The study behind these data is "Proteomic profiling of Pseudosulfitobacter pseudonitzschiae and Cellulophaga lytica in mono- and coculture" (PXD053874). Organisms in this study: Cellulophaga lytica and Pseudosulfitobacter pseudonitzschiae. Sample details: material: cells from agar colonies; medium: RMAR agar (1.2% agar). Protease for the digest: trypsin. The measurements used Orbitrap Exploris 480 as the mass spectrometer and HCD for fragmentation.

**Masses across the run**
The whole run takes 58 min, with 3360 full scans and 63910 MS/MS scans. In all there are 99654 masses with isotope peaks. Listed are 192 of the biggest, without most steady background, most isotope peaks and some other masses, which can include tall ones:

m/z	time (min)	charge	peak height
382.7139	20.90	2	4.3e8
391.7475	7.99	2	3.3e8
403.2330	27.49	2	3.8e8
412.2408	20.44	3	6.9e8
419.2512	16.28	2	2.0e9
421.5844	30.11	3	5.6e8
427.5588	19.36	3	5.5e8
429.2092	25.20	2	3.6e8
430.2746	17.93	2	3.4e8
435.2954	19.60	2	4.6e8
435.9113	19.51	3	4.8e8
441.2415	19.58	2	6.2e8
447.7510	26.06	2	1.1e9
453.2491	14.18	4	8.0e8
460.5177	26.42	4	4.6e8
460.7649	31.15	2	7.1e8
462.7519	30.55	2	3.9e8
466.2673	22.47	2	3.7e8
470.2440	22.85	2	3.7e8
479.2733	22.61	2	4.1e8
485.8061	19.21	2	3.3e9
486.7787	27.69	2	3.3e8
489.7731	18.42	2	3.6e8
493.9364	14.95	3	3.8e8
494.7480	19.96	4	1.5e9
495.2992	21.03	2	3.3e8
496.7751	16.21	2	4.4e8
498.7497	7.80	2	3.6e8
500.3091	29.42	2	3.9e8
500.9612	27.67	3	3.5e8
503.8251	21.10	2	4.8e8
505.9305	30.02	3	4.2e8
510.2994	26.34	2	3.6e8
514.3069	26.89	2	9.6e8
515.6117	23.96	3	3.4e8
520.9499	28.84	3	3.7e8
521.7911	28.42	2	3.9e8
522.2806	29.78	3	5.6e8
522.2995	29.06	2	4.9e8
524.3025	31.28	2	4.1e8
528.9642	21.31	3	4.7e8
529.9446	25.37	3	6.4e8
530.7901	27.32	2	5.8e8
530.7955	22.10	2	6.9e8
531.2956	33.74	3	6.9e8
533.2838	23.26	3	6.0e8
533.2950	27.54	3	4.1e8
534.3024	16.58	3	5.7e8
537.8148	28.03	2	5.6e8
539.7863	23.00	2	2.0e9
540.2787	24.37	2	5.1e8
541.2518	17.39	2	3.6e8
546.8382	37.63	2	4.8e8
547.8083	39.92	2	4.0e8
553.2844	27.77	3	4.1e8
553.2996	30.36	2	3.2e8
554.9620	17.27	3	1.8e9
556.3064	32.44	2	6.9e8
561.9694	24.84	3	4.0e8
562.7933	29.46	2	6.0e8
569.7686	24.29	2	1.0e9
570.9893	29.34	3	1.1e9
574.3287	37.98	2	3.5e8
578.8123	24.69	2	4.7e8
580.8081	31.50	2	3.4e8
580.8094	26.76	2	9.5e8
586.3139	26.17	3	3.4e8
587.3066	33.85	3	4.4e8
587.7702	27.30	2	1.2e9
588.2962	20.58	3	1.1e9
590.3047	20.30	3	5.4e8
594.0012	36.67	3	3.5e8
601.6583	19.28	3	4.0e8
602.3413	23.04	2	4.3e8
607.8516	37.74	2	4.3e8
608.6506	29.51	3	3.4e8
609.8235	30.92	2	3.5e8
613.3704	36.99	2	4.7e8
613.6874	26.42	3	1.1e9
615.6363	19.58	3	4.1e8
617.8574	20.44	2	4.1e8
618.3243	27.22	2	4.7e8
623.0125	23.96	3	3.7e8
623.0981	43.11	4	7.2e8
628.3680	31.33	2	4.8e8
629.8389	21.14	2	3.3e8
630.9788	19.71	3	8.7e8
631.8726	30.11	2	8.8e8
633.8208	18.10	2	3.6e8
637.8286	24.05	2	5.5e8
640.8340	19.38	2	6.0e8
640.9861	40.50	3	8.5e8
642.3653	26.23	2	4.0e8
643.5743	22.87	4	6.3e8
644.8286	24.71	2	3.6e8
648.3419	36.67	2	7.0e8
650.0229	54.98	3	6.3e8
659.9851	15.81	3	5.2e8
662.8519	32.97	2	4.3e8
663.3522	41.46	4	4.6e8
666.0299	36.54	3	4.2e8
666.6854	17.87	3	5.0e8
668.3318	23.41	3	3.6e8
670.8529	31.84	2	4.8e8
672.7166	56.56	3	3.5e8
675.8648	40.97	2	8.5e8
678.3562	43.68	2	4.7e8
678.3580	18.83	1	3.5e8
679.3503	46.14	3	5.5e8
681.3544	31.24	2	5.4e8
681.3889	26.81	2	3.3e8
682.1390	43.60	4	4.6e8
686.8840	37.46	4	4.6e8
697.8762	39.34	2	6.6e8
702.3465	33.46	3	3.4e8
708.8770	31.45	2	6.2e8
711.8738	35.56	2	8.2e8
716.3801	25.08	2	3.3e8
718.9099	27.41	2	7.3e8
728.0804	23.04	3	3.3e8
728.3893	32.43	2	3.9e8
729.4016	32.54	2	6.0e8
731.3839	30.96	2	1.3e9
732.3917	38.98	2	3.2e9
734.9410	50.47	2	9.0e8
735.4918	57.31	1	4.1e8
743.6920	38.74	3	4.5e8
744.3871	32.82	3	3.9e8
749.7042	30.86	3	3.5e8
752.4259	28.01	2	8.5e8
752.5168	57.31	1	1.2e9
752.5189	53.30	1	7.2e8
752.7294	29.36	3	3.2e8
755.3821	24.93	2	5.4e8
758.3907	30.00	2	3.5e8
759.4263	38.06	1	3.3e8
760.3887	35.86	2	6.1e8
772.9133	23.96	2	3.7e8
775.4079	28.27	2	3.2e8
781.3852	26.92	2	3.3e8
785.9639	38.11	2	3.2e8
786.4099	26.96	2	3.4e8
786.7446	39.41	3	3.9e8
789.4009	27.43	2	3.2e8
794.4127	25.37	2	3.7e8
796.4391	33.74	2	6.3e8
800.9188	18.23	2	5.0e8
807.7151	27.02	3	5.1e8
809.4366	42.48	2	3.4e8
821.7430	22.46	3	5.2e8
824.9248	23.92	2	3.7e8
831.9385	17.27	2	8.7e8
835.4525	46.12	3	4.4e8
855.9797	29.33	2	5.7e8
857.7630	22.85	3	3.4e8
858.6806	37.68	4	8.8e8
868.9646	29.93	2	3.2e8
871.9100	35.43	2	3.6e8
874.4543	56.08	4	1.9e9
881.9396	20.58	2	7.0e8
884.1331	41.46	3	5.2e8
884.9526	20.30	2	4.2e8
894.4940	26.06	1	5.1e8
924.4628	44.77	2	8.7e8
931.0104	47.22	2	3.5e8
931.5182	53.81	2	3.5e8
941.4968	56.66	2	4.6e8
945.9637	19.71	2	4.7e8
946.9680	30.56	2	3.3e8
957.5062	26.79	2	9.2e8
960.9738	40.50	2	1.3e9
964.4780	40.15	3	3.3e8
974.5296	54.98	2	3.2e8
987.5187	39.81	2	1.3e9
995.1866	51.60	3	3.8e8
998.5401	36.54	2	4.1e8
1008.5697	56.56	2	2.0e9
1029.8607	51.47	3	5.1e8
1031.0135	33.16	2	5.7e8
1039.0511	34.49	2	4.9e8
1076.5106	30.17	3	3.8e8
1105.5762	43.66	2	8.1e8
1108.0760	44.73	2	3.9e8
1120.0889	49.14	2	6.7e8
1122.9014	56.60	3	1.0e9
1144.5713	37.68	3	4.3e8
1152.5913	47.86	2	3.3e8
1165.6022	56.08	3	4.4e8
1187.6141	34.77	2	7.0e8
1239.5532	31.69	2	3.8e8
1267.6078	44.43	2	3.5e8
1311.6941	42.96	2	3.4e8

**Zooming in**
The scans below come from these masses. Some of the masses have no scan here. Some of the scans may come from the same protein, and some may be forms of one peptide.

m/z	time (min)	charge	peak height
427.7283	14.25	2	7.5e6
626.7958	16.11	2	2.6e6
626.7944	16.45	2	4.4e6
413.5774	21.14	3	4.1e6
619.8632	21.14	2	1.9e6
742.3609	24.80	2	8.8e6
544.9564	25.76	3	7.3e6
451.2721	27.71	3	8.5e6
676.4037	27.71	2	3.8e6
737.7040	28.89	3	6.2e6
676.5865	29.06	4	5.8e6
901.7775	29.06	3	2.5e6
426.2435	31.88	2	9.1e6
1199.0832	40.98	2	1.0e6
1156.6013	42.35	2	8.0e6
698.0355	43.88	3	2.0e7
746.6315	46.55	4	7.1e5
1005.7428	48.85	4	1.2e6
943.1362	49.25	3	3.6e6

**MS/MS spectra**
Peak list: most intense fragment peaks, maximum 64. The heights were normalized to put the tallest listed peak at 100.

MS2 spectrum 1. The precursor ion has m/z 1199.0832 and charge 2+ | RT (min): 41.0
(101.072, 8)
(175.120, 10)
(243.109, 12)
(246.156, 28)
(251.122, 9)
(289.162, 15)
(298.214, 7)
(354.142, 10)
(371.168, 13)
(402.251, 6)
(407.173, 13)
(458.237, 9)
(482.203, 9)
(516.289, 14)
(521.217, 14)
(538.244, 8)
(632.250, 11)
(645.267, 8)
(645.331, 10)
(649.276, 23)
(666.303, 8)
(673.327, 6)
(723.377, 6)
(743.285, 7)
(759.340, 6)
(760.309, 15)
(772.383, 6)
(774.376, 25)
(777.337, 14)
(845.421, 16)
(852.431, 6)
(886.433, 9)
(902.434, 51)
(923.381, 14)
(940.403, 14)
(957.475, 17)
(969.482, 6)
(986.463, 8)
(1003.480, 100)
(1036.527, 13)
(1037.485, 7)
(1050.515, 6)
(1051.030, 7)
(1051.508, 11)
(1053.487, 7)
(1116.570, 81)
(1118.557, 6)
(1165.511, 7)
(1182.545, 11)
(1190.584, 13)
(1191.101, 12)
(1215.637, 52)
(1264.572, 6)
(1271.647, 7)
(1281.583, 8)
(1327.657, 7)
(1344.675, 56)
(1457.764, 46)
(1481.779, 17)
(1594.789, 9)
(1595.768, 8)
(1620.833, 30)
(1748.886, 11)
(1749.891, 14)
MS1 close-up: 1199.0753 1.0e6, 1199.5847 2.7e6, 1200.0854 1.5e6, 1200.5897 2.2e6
Best candidate: MFQNQQYLEVITGAEENINR 99%
Protein: TPR domain protein (Celly_1384, F0RHU7)
Peak annotations:
1003.480,y9
1116.570,y10
1344.675,y12
1215.637,y11
902.434,y8
1457.764,y13
1620.833,y14
774.376,y6
649.276,b5
845.421,y7
760.309,b6-NH3
289.162,y2
516.289,y4
777.337,b6
940.403,b7
521.217,b4
1749.891,y15 13C
923.381,b7-NH3
1190.584,prec-NH3^2
407.173,b3
371.168,internal-QNQ
243.109,internal-QN
1051.508,y18-NH3^2
1748.886,y15
1182.545,b9
632.250,b5-NH3
645.331,y5
175.120,y1
251.122,a2
101.072,Imm-Q
986.463,y9-NH3
1281.583,b10
1327.657,y12-NH3
1053.487,b8
1165.511,b9-NH3
1051.030,y18-H2O^2
1264.572,b10-NH3
402.251,y3
Another precursor seems to contribute: AGKASPVMLSSVMVDYYGSATPLSQVANVNTPDAR (3+, m/z 1199.60): y2 246.156, y4 458.237, y6 673.327, y9 957.475, y14 1481.779

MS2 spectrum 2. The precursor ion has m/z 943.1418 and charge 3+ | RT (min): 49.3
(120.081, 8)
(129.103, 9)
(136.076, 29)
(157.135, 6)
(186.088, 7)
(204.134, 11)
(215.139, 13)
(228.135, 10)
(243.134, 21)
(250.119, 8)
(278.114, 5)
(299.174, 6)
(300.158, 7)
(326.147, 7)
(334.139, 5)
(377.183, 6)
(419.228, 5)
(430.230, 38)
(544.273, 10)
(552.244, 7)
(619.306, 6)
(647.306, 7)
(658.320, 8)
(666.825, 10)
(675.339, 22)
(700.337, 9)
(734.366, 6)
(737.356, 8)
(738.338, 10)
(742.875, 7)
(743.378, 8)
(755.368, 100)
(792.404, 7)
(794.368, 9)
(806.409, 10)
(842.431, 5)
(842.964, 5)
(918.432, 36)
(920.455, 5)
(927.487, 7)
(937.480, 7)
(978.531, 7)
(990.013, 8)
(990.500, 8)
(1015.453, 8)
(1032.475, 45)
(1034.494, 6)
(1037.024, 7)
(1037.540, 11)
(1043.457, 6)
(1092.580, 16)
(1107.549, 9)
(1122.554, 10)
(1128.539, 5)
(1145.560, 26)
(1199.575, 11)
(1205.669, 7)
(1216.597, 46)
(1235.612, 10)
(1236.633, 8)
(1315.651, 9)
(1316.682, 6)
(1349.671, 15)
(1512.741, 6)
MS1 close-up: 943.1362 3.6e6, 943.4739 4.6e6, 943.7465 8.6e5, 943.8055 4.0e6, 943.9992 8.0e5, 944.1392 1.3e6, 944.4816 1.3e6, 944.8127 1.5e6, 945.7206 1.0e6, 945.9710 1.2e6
Best candidate: IEGFEAFKEALNYVALNYPNNPEGK 99%
Protein: TPR domain protein (Celly_1384, F0RHU7)
Peak annotations:
755.368,y7
1216.597,y11
1032.475,y9
430.230,y4
918.432,y8
136.076,Imm-Y
1145.560,y10
675.339,b12^2
243.134,b2
1349.671,b12
215.139,a2
1199.575,b21^2
204.134,y2
544.273,y5
1235.612,b11
1122.554,b10
666.825,b12-NH3^2
738.338,y7-NH3
806.409,b14^2
228.135,internal-LN
1315.651,y12
794.368,b7
129.103,y1-H2O
250.119,internal-NY-CO
1015.453,y9-NH3
658.320,y6
120.081,Imm-F
737.356,y7-H2O
300.158,b3
1037.024,b18^2
326.147,internal-PNN
647.306,b6
552.244,internal-PNNPE
1512.741,b13
299.174,internal-ALN
619.306,a6
377.183,internal-NYV
1034.494,b9-NH3
278.114,internal-NY
1128.539,y10-NH3
334.139,internal-EGF

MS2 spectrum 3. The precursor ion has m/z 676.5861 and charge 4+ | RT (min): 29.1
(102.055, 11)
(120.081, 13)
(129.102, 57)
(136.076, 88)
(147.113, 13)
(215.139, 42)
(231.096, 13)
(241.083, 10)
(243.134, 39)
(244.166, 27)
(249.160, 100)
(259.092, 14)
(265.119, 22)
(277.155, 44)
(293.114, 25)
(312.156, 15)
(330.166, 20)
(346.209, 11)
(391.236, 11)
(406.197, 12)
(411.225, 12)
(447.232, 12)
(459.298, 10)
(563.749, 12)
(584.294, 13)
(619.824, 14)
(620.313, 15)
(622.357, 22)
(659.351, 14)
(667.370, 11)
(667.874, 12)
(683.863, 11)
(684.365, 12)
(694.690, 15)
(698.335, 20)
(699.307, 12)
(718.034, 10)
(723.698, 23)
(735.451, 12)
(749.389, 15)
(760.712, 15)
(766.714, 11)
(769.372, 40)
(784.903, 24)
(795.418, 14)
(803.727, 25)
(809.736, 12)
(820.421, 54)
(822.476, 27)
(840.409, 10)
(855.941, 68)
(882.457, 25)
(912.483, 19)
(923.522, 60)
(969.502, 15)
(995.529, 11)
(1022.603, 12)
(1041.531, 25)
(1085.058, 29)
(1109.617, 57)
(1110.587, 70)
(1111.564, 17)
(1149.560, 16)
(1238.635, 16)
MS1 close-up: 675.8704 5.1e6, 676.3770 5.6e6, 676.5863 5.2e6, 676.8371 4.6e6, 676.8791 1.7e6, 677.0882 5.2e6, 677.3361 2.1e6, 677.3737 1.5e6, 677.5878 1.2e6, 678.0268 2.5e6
Best candidate: IYEESGSNLAAAMKQDIIANHQGSR 99%
Protein: TPR domain protein (Celly_1384, F0RHU7)
Peak annotations:
249.160,a2
136.076,Imm-Y
1110.587,y10
855.941,y16^2
820.421,y15^2
277.155,b2
769.372,y7
1085.058,y21^2
293.114,internal-YE
882.457,y8
1041.531,y20^2
784.903,y14^2
723.698,y21^3
265.119,internal-YE-CO
698.335,y6
912.483,y17^2
1149.560,y22^2
1238.635,y11
969.502,y18^2
749.389,y13^2
694.690,y20^3
259.092,internal-EE
619.824,y11^2
584.294,y5
231.096,internal-EE-CO
447.232,y4
684.365,y12^2 13C
406.197,b3
809.736,y23^3
766.714,y22^3
102.055,Imm-E
683.863,y12^2
995.529,y9
241.083,internal-EE-H2O

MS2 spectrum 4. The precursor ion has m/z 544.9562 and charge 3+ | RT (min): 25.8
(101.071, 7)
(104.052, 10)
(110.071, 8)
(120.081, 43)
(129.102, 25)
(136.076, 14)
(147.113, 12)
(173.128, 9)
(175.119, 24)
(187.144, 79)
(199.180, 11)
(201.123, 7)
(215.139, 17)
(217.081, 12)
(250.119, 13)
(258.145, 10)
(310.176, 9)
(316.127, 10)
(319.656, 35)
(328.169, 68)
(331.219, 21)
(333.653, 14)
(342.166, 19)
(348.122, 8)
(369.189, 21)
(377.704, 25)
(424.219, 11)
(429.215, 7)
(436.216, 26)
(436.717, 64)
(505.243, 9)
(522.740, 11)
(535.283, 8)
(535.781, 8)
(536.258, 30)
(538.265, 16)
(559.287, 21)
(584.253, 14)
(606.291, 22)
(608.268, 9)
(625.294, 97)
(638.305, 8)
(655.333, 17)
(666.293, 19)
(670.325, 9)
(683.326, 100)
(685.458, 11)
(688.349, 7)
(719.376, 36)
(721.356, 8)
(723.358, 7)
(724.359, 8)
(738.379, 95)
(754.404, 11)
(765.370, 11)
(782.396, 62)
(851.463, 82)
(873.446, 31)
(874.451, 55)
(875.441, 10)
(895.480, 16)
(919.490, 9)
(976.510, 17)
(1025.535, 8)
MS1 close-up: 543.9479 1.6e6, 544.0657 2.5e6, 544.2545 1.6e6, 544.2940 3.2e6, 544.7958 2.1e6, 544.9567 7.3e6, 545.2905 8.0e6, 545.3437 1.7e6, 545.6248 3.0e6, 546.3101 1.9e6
Best candidate: VGHQNFVILSNNYK 99%
Protein: TPR domain protein (Celly_1384, F0RHU7)
Peak annotations:
683.326,b6
625.294,y5
738.379,y6
851.463,y7
782.396,b7
120.081,Imm-F
536.258,b5
129.102,a2
342.166,b6^2
655.333,a6
895.480,b8
538.265,y4
136.076,Imm-Y
333.653,b6-NH3^2
147.113,y1
765.370,b7-NH3
424.219,y3
754.404,a7
316.127,internal-SNN
310.176,y2
608.268,y5-NH3
173.128,internal-LS-CO
721.356,y6-NH3
110.071,Imm-H
101.071,Imm-Q
201.123,internal-LS

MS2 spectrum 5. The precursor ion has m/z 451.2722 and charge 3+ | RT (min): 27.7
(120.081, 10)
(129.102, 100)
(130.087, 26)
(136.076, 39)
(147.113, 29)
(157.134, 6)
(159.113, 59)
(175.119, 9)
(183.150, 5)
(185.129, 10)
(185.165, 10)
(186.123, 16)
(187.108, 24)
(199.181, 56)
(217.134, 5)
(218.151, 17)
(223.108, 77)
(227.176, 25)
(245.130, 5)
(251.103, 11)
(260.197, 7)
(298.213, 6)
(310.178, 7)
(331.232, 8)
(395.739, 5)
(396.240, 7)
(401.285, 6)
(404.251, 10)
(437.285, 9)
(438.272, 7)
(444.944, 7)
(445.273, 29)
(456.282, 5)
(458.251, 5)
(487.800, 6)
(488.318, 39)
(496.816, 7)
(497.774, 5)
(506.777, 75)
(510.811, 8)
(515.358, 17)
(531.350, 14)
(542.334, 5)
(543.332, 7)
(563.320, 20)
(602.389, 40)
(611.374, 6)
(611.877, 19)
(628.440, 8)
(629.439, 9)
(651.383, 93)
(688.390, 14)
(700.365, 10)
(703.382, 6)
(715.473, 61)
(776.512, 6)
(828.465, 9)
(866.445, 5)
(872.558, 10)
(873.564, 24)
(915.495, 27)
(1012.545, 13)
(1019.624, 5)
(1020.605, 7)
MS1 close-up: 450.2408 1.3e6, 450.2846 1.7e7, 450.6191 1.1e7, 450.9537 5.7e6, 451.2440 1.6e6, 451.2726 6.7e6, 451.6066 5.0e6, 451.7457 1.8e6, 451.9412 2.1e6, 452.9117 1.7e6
Best candidate: LILPSKYNLYK 99%
Protein: TPR domain protein (Celly_1384, F0RHU7)
Peak annotations:
129.102,y1-H2O
506.777,y8^2
199.181,a2
136.076,Imm-Y
147.113,y1
915.495,y7
130.087,y1-NH3
227.176,b2
563.320,y9^2
1012.545,y8
700.365,y5
828.465,y6
310.178,y2
703.382,internal-PSKYNL
497.774,y8-H2O^2
458.251,y7^2
Another precursor seems to contribute: KYGKPFLALIAK (3+, m/z 450.28): y2 218.151, y3 331.232, y5 515.358, y6 628.440, y8 872.558

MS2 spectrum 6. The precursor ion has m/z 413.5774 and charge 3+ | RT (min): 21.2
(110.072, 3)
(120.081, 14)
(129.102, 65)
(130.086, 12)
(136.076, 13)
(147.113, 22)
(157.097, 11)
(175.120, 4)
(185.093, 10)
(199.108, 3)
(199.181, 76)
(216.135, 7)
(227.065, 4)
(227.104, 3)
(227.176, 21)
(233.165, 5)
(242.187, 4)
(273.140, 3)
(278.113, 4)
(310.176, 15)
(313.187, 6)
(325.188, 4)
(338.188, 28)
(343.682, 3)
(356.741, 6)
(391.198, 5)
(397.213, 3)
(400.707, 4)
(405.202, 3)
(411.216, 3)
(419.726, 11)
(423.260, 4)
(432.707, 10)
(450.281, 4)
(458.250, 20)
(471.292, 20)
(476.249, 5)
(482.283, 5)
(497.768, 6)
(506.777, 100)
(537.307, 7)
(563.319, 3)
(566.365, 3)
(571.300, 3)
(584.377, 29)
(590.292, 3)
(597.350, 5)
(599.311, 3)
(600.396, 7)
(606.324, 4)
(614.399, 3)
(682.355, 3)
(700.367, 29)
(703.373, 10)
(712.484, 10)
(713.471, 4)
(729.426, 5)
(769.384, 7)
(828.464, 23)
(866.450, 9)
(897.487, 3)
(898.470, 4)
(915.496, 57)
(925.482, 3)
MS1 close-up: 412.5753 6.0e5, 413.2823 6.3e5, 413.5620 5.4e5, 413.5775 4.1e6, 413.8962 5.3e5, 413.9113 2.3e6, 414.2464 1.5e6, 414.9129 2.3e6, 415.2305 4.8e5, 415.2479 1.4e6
Against scan 5, this peptide measures about 113.08 Da lighter. Shared peaks include scan 5's y1, y2, y5, y6, y7, y7^2, y8^2 and y9^2.
Best candidate: ILPSKYNLYK 99%
Protein: TPR domain protein (Celly_1384, F0RHU7)
Peak annotations:
506.777,y8^2
199.181,a2
129.102,y1-H2O
915.496,y7
700.367,y5
338.188,y8^3
828.464,y6
147.113,y1
227.176,b2
458.250,y7^2
310.176,y2
136.076,Imm-Y
130.086,y1-NH3
157.097,internal-PS-CO
185.093,internal-PS
703.373,internal-PSKYNL
537.307,y4
216.135,internal-SK
313.187,internal-PSK
497.768,y8-H2O^2
391.198,internal-YNL
476.249,internal-PSKY
423.260,y3
278.113,internal-YN
898.470,y7-NH3
897.487,y7-H2O
590.292,internal-PSKYN
563.319,y9^2

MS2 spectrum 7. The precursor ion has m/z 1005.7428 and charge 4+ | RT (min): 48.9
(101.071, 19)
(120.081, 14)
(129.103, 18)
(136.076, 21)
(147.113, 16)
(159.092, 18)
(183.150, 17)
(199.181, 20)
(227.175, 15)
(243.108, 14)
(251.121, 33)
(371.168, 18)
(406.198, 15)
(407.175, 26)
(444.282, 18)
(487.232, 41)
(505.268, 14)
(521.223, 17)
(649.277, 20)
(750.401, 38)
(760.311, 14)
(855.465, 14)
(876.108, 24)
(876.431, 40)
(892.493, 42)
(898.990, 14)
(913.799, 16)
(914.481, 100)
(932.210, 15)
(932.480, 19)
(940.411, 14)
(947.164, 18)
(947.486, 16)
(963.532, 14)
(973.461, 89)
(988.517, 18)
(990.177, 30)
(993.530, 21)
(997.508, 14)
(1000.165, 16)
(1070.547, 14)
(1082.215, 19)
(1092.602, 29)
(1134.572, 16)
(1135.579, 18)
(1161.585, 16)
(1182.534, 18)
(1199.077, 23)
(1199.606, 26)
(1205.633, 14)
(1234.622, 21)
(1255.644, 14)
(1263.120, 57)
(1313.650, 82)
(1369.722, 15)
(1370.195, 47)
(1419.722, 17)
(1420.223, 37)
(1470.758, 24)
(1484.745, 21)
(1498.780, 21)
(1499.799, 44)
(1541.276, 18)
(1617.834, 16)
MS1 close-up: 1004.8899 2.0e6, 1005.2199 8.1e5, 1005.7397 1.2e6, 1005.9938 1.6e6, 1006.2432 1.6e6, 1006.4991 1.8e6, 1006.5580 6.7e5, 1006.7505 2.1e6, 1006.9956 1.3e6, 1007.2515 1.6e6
Against scan 1, the neutral mass is about 1622.79 Da heavier. Recurring here: scan 1's b3, b4, b5, b7 and b9.
Best candidate: MFQNQQYLEVITGAEENINRYTGDEIAPKFEMLK 90%
Protein: TPR domain protein (Celly_1384, F0RHU7)
Peak annotations:
1313.650,y23^2
1263.120,y22^2
1370.195,y24^2
892.493,y7
1420.223,y25^2 13C
251.121,a2
407.175,b3
876.108,y23^3
1199.077,y20^2
1234.622,y21^2
136.076,Imm-Y
649.277,b5
101.071,Imm-Q
371.168,internal-QNQ
1182.534,b9
129.103,y1-H2O
1419.722,y25^2
521.223,b4
1134.572,y19^2
947.486,y16-H2O^2
147.113,y1
913.799,y24^3
406.198,internal-YLE
940.411,b7
120.081,Imm-F
505.268,internal-YLEV
760.311,b6-NH3
963.532,y8

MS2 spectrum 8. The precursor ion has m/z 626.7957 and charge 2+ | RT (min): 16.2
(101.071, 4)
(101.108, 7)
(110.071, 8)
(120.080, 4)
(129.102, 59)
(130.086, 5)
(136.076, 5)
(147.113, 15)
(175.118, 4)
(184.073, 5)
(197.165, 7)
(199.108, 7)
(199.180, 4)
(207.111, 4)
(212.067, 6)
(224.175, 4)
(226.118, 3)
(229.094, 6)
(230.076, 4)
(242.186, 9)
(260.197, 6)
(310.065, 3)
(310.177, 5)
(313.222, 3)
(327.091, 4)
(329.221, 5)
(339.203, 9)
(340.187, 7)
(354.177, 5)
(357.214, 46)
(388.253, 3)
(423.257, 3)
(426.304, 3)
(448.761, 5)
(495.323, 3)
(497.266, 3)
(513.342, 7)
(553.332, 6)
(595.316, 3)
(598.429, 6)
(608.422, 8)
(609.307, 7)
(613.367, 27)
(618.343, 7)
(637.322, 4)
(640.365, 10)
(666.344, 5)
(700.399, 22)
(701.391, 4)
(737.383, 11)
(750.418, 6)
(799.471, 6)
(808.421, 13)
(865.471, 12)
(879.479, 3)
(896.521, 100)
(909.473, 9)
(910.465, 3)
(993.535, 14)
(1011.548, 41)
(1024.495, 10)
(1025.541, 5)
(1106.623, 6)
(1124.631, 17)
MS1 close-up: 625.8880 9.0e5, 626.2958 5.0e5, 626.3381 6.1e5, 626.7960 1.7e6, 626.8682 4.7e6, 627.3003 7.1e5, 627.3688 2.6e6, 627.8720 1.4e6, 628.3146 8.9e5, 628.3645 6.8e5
Best candidate: NNDTAANELYK 90%
Protein: TPR domain protein (Celly_1384, F0RHU7)
Peak annotations:
129.102,y1-H2O
147.113,y1
808.421,y7
737.383,y6
1024.495,y9
909.473,y8
101.108,Imm-K
229.094,b2
212.067,b2-NH3
130.086,y1-NH3
136.076,Imm-Y
310.177,y2
666.344,y5
327.091,b3-NH3
423.257,y3
Another precursor seems to contribute: KLDPVSPQQIK (2+, m/z 626.87): b2 242.186, y2 260.197, b3 357.214, y3 388.253, b5 553.332, y5 613.367, b6 640.365, y6 700.399, y7 799.471, y8 896.521, b9 993.535, y9 1011.548, b10 1106.623, y10 1124.631

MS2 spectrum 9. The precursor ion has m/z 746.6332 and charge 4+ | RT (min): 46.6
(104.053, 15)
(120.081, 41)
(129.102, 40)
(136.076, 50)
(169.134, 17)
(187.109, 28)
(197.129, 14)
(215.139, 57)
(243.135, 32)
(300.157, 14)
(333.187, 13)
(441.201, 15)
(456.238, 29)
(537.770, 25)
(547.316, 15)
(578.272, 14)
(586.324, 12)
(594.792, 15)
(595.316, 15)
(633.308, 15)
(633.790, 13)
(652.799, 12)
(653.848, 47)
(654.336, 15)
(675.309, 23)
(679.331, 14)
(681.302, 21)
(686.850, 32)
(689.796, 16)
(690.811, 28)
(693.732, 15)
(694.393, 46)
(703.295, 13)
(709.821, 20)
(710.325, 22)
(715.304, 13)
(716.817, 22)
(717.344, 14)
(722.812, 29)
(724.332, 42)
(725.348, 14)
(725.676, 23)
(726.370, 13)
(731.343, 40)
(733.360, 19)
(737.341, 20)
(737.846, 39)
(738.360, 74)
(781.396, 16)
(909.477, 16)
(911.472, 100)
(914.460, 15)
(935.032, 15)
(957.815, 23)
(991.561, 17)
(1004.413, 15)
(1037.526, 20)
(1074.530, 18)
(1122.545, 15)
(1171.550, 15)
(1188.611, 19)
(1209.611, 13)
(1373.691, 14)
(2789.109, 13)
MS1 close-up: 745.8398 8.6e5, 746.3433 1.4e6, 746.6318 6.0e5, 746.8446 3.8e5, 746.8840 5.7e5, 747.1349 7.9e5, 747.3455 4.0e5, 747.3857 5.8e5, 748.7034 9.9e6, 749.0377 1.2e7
Against scan 2, the neutral mass is about 156.10 Da heavier. Shared peaks include scan 2's b2, b3 and b10. Shifted by that mass: that scan's y4 to 586.324 (y5 here), y7 to 911.472 (y8 here), y8 to 1074.530 (y9 here).
Best candidate: IEGFEAFKEALNYVALNYPNNPEGKR 90%
Protein: TPR domain protein (Celly_1384, F0RHU7)
Peak annotations:
911.472,y8
215.139,a2
136.076,Imm-Y
120.081,Imm-F
243.135,b2
686.850,y12^2
456.238,y8^2
537.770,y9^2
1074.530,y9
914.460,y24^3
594.792,y10^2
1122.545,b10
1171.550,y10-NH3
300.157,b3
586.324,y5

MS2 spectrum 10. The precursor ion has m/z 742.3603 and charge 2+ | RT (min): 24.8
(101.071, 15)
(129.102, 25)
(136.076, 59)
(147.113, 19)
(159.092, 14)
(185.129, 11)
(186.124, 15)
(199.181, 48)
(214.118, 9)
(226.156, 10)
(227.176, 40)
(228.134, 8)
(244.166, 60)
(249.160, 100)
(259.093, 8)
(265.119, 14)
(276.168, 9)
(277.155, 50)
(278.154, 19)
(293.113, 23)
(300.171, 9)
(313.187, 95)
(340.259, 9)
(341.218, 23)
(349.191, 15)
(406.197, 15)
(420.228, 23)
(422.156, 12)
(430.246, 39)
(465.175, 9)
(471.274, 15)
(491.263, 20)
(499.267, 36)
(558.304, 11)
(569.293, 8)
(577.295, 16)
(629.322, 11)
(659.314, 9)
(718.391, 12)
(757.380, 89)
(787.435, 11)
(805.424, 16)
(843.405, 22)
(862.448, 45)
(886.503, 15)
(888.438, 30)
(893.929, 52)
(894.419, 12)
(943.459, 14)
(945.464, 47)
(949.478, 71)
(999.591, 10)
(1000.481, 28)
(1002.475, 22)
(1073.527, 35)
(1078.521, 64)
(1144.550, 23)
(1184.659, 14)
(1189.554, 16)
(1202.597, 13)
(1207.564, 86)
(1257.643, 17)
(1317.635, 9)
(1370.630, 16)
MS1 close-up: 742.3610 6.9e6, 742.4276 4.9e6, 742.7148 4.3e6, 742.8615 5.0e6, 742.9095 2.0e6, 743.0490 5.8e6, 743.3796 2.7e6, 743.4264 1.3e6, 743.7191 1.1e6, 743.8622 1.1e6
Best candidate: IYEESGSNLAAAMK 99%
Protein: TPR domain protein (Celly_1384, F0RHU7)
Peak annotations:
249.160,a2
1207.564,y12
949.478,y10
1078.521,y11
136.076,Imm-Y
277.155,b2
862.448,y9
129.102,y1-H2O
420.228,y4
491.263,y5
147.113,y1
278.154,y2
805.424,y8
1370.630,y13
406.197,b3
349.191,y3
422.156,internal-YEE
718.391,y7
214.118,internal-AAA

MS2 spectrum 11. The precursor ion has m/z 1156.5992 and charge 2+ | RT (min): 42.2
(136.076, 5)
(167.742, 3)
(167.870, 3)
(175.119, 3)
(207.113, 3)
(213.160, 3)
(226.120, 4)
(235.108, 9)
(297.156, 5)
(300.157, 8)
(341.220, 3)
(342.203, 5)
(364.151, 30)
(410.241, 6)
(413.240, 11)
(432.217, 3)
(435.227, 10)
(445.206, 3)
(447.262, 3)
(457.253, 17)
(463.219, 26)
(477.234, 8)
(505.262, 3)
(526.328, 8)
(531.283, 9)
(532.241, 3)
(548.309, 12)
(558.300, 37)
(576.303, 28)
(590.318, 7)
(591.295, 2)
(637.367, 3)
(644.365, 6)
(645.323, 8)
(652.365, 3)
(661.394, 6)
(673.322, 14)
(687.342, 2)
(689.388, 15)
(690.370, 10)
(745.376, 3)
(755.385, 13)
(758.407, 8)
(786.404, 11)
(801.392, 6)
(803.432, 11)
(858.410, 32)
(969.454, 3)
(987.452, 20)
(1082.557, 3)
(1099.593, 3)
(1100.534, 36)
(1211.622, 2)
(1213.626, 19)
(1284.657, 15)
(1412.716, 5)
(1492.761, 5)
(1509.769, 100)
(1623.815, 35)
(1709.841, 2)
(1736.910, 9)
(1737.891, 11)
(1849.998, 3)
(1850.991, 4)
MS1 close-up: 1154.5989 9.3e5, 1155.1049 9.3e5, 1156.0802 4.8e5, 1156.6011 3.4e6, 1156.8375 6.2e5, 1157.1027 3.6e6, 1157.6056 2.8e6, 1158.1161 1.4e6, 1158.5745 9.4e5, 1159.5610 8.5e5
Best candidate: YAEVLLNPQAILEGGADTPNAR 99%
Protein: TPR domain protein (Celly_1384, F0RHU7)
Peak annotations:
1509.769,y15
558.300,y5
1100.534,y11
1623.815,y16
858.410,y9
364.151,b3
576.303,b5
463.219,b4
987.452,y10
1213.626,y12
457.253,y4
1284.657,y13
689.388,b6
673.322,y6
755.385,y15^2
548.309,a5
1737.891,b17-NH3
803.432,b7
413.240,internal-AEVL
786.404,b7-NH3
435.227,a4
1736.910,y17
235.108,b2
300.157,internal-AEV
801.392,y8
661.394,a6
410.241,internal-PQAI
342.203,internal-EVL
1412.716,y14
136.076,Imm-Y
297.156,internal-PQA
1850.991,y18 13C
226.120,internal-PQ
445.206,b4-H2O
207.113,a2
1082.557,b10-NH3
213.160,internal-VL
175.119,y1
1849.998,y18
341.220,internal-LLN
652.365,internal-PQAILE

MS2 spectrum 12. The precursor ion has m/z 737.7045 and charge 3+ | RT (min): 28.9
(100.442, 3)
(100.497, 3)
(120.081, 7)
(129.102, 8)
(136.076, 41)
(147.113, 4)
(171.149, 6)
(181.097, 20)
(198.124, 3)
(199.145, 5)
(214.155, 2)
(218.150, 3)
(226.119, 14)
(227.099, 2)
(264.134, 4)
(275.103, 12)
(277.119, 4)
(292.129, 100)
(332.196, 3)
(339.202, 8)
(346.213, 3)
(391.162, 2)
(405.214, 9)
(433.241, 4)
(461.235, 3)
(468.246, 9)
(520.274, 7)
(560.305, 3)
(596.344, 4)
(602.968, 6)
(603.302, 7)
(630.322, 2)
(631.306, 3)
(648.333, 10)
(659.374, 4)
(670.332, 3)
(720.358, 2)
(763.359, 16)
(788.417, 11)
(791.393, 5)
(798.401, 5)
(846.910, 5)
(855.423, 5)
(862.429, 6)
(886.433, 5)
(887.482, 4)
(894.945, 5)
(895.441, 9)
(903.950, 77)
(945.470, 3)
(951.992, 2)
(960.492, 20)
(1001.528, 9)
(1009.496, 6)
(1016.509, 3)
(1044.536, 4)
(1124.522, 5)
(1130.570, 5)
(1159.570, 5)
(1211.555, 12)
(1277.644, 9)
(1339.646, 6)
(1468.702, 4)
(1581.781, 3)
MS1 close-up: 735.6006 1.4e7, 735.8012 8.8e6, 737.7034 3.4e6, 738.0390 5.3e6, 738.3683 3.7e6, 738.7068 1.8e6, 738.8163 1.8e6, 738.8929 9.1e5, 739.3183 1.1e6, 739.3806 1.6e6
Best candidate: YQIPQLEKSDFVDQSTNAK 99%
Protein: TPR domain protein (Celly_1384, F0RHU7)
Peak annotations:
292.129,b2
903.950,y16^2
136.076,Imm-Y
960.492,y17^2
763.359,y7
226.119,internal-PQ
275.103,b2-NH3
1211.555,y11
648.333,y6
405.214,b3
468.246,internal-PQLE
895.441,y16-NH3^2
129.102,y1-H2O
339.202,internal-QIP
603.302,y16^3 13C
120.081,Imm-F
520.274,y5
862.429,y8
1009.496,y9
1339.646,y12
602.968,y16^3
894.945,y16-H2O^2
791.393,y14^2
846.910,y15-NH3^2
1124.522,y10
855.423,y15^2
433.241,y4
147.113,y1
264.134,a2
1468.702,y13
596.344,internal-PQLEK
1581.781,y14
332.196,y3
670.332,y12^2
631.306,y6-NH3
218.150,y2
198.124,internal-PQ-CO
630.322,b5

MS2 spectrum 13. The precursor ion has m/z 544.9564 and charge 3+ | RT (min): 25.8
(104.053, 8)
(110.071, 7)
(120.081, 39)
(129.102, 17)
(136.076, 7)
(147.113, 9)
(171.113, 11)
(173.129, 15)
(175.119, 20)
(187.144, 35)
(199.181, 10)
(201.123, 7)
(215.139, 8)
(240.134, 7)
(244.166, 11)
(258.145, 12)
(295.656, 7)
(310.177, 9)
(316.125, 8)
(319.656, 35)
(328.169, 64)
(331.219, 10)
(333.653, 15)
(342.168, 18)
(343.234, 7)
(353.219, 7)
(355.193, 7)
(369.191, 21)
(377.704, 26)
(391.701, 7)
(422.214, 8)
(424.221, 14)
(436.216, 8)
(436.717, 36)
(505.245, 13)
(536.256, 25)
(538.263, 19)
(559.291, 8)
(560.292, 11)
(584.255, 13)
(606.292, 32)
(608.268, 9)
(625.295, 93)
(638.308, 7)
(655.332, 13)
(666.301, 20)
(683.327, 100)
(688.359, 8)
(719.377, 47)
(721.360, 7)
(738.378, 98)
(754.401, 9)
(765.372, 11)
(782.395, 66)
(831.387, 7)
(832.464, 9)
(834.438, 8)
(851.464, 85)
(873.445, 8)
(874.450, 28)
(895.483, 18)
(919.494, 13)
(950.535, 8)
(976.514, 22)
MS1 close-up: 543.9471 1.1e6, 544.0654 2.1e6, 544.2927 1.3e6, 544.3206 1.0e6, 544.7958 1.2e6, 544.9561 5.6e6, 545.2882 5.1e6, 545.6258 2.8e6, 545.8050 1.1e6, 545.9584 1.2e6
Same precursor as scan 4 and at about the same time. Recurring here: scan 4's b8, y1, y2, y3, y4, y5, y6 and y7.
Best candidate: VGHQNFVILSNNYK 99%
Protein: TPR domain protein (Celly_1384, F0RHU7)
Peak annotations:
683.327,b6
738.378,y6
625.295,y5
851.464,y7
782.395,b7
120.081,Imm-F
536.256,b5
666.301,b6-NH3
538.263,y4
342.168,b6^2
895.483,b8
129.102,a2
173.129,internal-LS-CO
333.653,b6-NH3^2
424.221,y3
655.332,a6
765.372,b7-NH3
608.268,y5-NH3
754.401,a7
147.113,y1
310.177,y2
422.214,b4
316.125,internal-SNN
950.535,y8
834.438,y7-NH3
110.071,Imm-H
391.701,b7^2
201.123,internal-LS
136.076,Imm-Y
721.360,y6-NH3

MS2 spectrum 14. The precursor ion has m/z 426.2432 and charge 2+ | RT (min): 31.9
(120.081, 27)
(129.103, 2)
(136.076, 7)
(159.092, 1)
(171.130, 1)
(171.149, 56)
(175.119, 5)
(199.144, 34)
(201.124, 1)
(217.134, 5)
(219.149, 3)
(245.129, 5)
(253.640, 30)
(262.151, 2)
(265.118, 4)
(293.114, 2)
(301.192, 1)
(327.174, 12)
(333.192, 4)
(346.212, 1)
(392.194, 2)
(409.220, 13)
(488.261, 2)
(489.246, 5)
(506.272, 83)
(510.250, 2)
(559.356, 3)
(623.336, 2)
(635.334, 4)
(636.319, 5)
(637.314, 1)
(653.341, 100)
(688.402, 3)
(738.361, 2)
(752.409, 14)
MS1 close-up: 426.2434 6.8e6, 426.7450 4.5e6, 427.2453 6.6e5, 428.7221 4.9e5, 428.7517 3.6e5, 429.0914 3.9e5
Best candidate: VVFPFSR 99%
Protein: TPR domain protein (Celly_1384, F0RHU7)
Peak annotations:
653.341,y5
506.272,y4
171.149,a2
199.144,b2
253.640,y4^2
120.081,Imm-F
752.409,y6
409.220,y3
327.174,y5^2
489.246,y4-NH3
217.134,internal-FP-CO
245.129,internal-FP
636.319,y5-NH3
175.119,y1
635.334,y5-H2O
262.151,y2
392.194,y3-NH3
488.261,y4-H2O
346.212,b3

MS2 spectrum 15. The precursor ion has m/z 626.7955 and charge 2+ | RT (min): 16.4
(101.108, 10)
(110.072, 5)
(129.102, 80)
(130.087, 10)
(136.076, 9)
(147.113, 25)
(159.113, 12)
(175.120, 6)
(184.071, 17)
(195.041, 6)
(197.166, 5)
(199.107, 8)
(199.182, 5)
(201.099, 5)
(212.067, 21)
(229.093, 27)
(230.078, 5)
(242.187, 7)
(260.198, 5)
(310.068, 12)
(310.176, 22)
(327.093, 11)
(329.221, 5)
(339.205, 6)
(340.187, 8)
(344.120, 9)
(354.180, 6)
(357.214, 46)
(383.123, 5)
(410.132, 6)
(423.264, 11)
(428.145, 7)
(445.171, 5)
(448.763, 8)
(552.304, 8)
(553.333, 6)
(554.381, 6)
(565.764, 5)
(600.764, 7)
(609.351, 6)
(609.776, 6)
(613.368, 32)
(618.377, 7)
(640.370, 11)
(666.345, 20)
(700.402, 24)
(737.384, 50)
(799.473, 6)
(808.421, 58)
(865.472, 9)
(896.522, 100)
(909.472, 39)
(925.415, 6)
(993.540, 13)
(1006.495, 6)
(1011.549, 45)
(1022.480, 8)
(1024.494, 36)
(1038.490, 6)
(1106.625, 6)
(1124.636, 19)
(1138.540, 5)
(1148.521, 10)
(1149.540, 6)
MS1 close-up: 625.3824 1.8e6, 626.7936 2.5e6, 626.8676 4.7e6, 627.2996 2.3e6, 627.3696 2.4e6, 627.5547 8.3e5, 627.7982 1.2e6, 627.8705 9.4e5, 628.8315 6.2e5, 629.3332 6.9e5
Same precursor as scan 8 and at about the same time. The peaks in common include scan 8's y1, y2, y3, y5, y6, y7, y8 and y9.
Best candidate: NNDTAANELYK 99%
Protein: TPR domain protein (Celly_1384, F0RHU7)
Peak annotations:
129.102,y1-H2O
808.421,y7
737.384,y6
909.472,y8
1024.494,y9
229.093,b2
147.113,y1
310.176,y2
212.067,b2-NH3
666.345,y5
327.093,b3-NH3
423.264,y3
130.087,y1-NH3
101.108,Imm-K
344.120,b3
136.076,Imm-Y
552.304,y4
428.145,b4-NH3
1006.495,y9-H2O
445.171,b4
201.099,a2
1138.540,y10
Another precursor seems to contribute: KLDPVSPQQIK (2+, m/z 626.87): b2 242.187, y2 260.198, b3 357.214, b5 553.333, y5 613.368, b6 640.370, y6 700.402, y7 799.473, y8 896.522, b9 993.540, y9 1011.549, b10 1106.625, y10 1124.636

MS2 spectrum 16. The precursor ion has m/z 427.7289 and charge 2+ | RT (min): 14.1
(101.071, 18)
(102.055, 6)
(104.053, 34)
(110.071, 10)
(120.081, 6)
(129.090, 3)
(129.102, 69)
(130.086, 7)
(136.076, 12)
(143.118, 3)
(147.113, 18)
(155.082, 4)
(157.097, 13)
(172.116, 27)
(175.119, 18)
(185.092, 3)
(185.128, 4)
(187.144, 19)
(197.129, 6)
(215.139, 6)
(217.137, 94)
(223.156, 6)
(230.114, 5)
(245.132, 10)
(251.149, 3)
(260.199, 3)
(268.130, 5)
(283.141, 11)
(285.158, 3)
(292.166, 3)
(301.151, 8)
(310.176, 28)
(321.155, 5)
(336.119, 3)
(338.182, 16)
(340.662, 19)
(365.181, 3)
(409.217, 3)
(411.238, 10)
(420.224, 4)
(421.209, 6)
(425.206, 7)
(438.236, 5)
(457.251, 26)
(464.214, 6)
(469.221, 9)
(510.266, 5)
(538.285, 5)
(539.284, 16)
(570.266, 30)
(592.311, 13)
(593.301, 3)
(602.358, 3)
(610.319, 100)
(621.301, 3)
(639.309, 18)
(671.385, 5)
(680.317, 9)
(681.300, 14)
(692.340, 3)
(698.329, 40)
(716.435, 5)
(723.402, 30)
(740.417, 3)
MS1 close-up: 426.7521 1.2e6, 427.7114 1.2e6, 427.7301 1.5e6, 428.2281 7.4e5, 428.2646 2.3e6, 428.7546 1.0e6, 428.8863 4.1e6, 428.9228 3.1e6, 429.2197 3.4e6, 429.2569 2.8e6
Best candidate: MIATQYK 99%
Protein: L-threonine 3-dehydrogenase (Celly_0408, F0RIB7)
Peak annotations:
610.319,y5
217.137,a2
129.102,y1-H2O
104.053,Imm-M
723.402,y6
310.176,y2
101.071,Imm-Q
147.113,y1
539.284,y4
592.311,y5-H2O
136.076,Imm-Y
283.141,internal-ATQ-H2O
245.132,b2
301.151,internal-ATQ
130.086,y1-NH3
421.209,y3-NH3
464.214,internal-ATQY
438.236,y3
230.114,internal-TQ
420.224,y3-H2O
185.128,internal-IA
292.166,y2-H2O

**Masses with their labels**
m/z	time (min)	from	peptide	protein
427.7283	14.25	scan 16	MIATQYK	L-threonine 3-dehydrogenase (F0RIB7)
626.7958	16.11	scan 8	NNDTAANELYK	TPR domain protein (F0RHU7)
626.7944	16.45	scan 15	NNDTAANELYK	TPR domain protein (F0RHU7)
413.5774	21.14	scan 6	ILPSKYNLYK	TPR domain protein (F0RHU7)
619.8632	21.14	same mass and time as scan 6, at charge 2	ILPSKYNLYK	TPR domain protein (F0RHU7)
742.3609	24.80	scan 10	IYEESGSNLAAAMK	TPR domain protein (F0RHU7)
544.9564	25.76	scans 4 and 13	VGHQNFVILSNNYK	TPR domain protein (F0RHU7)
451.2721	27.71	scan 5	LILPSKYNLYK	TPR domain protein (F0RHU7)
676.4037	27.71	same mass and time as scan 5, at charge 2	LILPSKYNLYK	TPR domain protein (F0RHU7)
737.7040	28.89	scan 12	YQIPQLEKSDFVDQSTNAK	TPR domain protein (F0RHU7)
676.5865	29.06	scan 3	IYEESGSNLAAAMKQDIIANHQGSR	TPR domain protein (F0RHU7)
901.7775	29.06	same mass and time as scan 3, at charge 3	IYEESGSNLAAAMKQDIIANHQGSR	TPR domain protein (F0RHU7)
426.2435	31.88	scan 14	VVFPFSR	TPR domain protein (F0RHU7)
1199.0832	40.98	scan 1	MFQNQQYLEVITGAEENINR	TPR domain protein (F0RHU7)
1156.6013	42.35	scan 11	YAEVLLNPQAILEGGADTPNAR	TPR domain protein (F0RHU7)
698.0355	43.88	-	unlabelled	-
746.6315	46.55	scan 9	IEGFEAFKEALNYVALNYPNNPEGKR	TPR domain protein (F0RHU7)
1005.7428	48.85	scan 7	MFQNQQYLEVITGAEENINRYTGDEIAPKFEMLK	TPR domain protein (F0RHU7)
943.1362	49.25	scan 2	IEGFEAFKEALNYVALNYPNNPEGK	TPR domain protein (F0RHU7)

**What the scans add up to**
- Scans 1, 2, 3, 4, 5, 6, 7, 8, 9, 10, 11, 12, 13, 14 and 15: 13 peptides of TPR domain protein (Celly_1384, F0RHU7). These scans cover residues 587-644, 651-684, 691-716, 723-741, 746-763 and 816-829 of its 849 residues.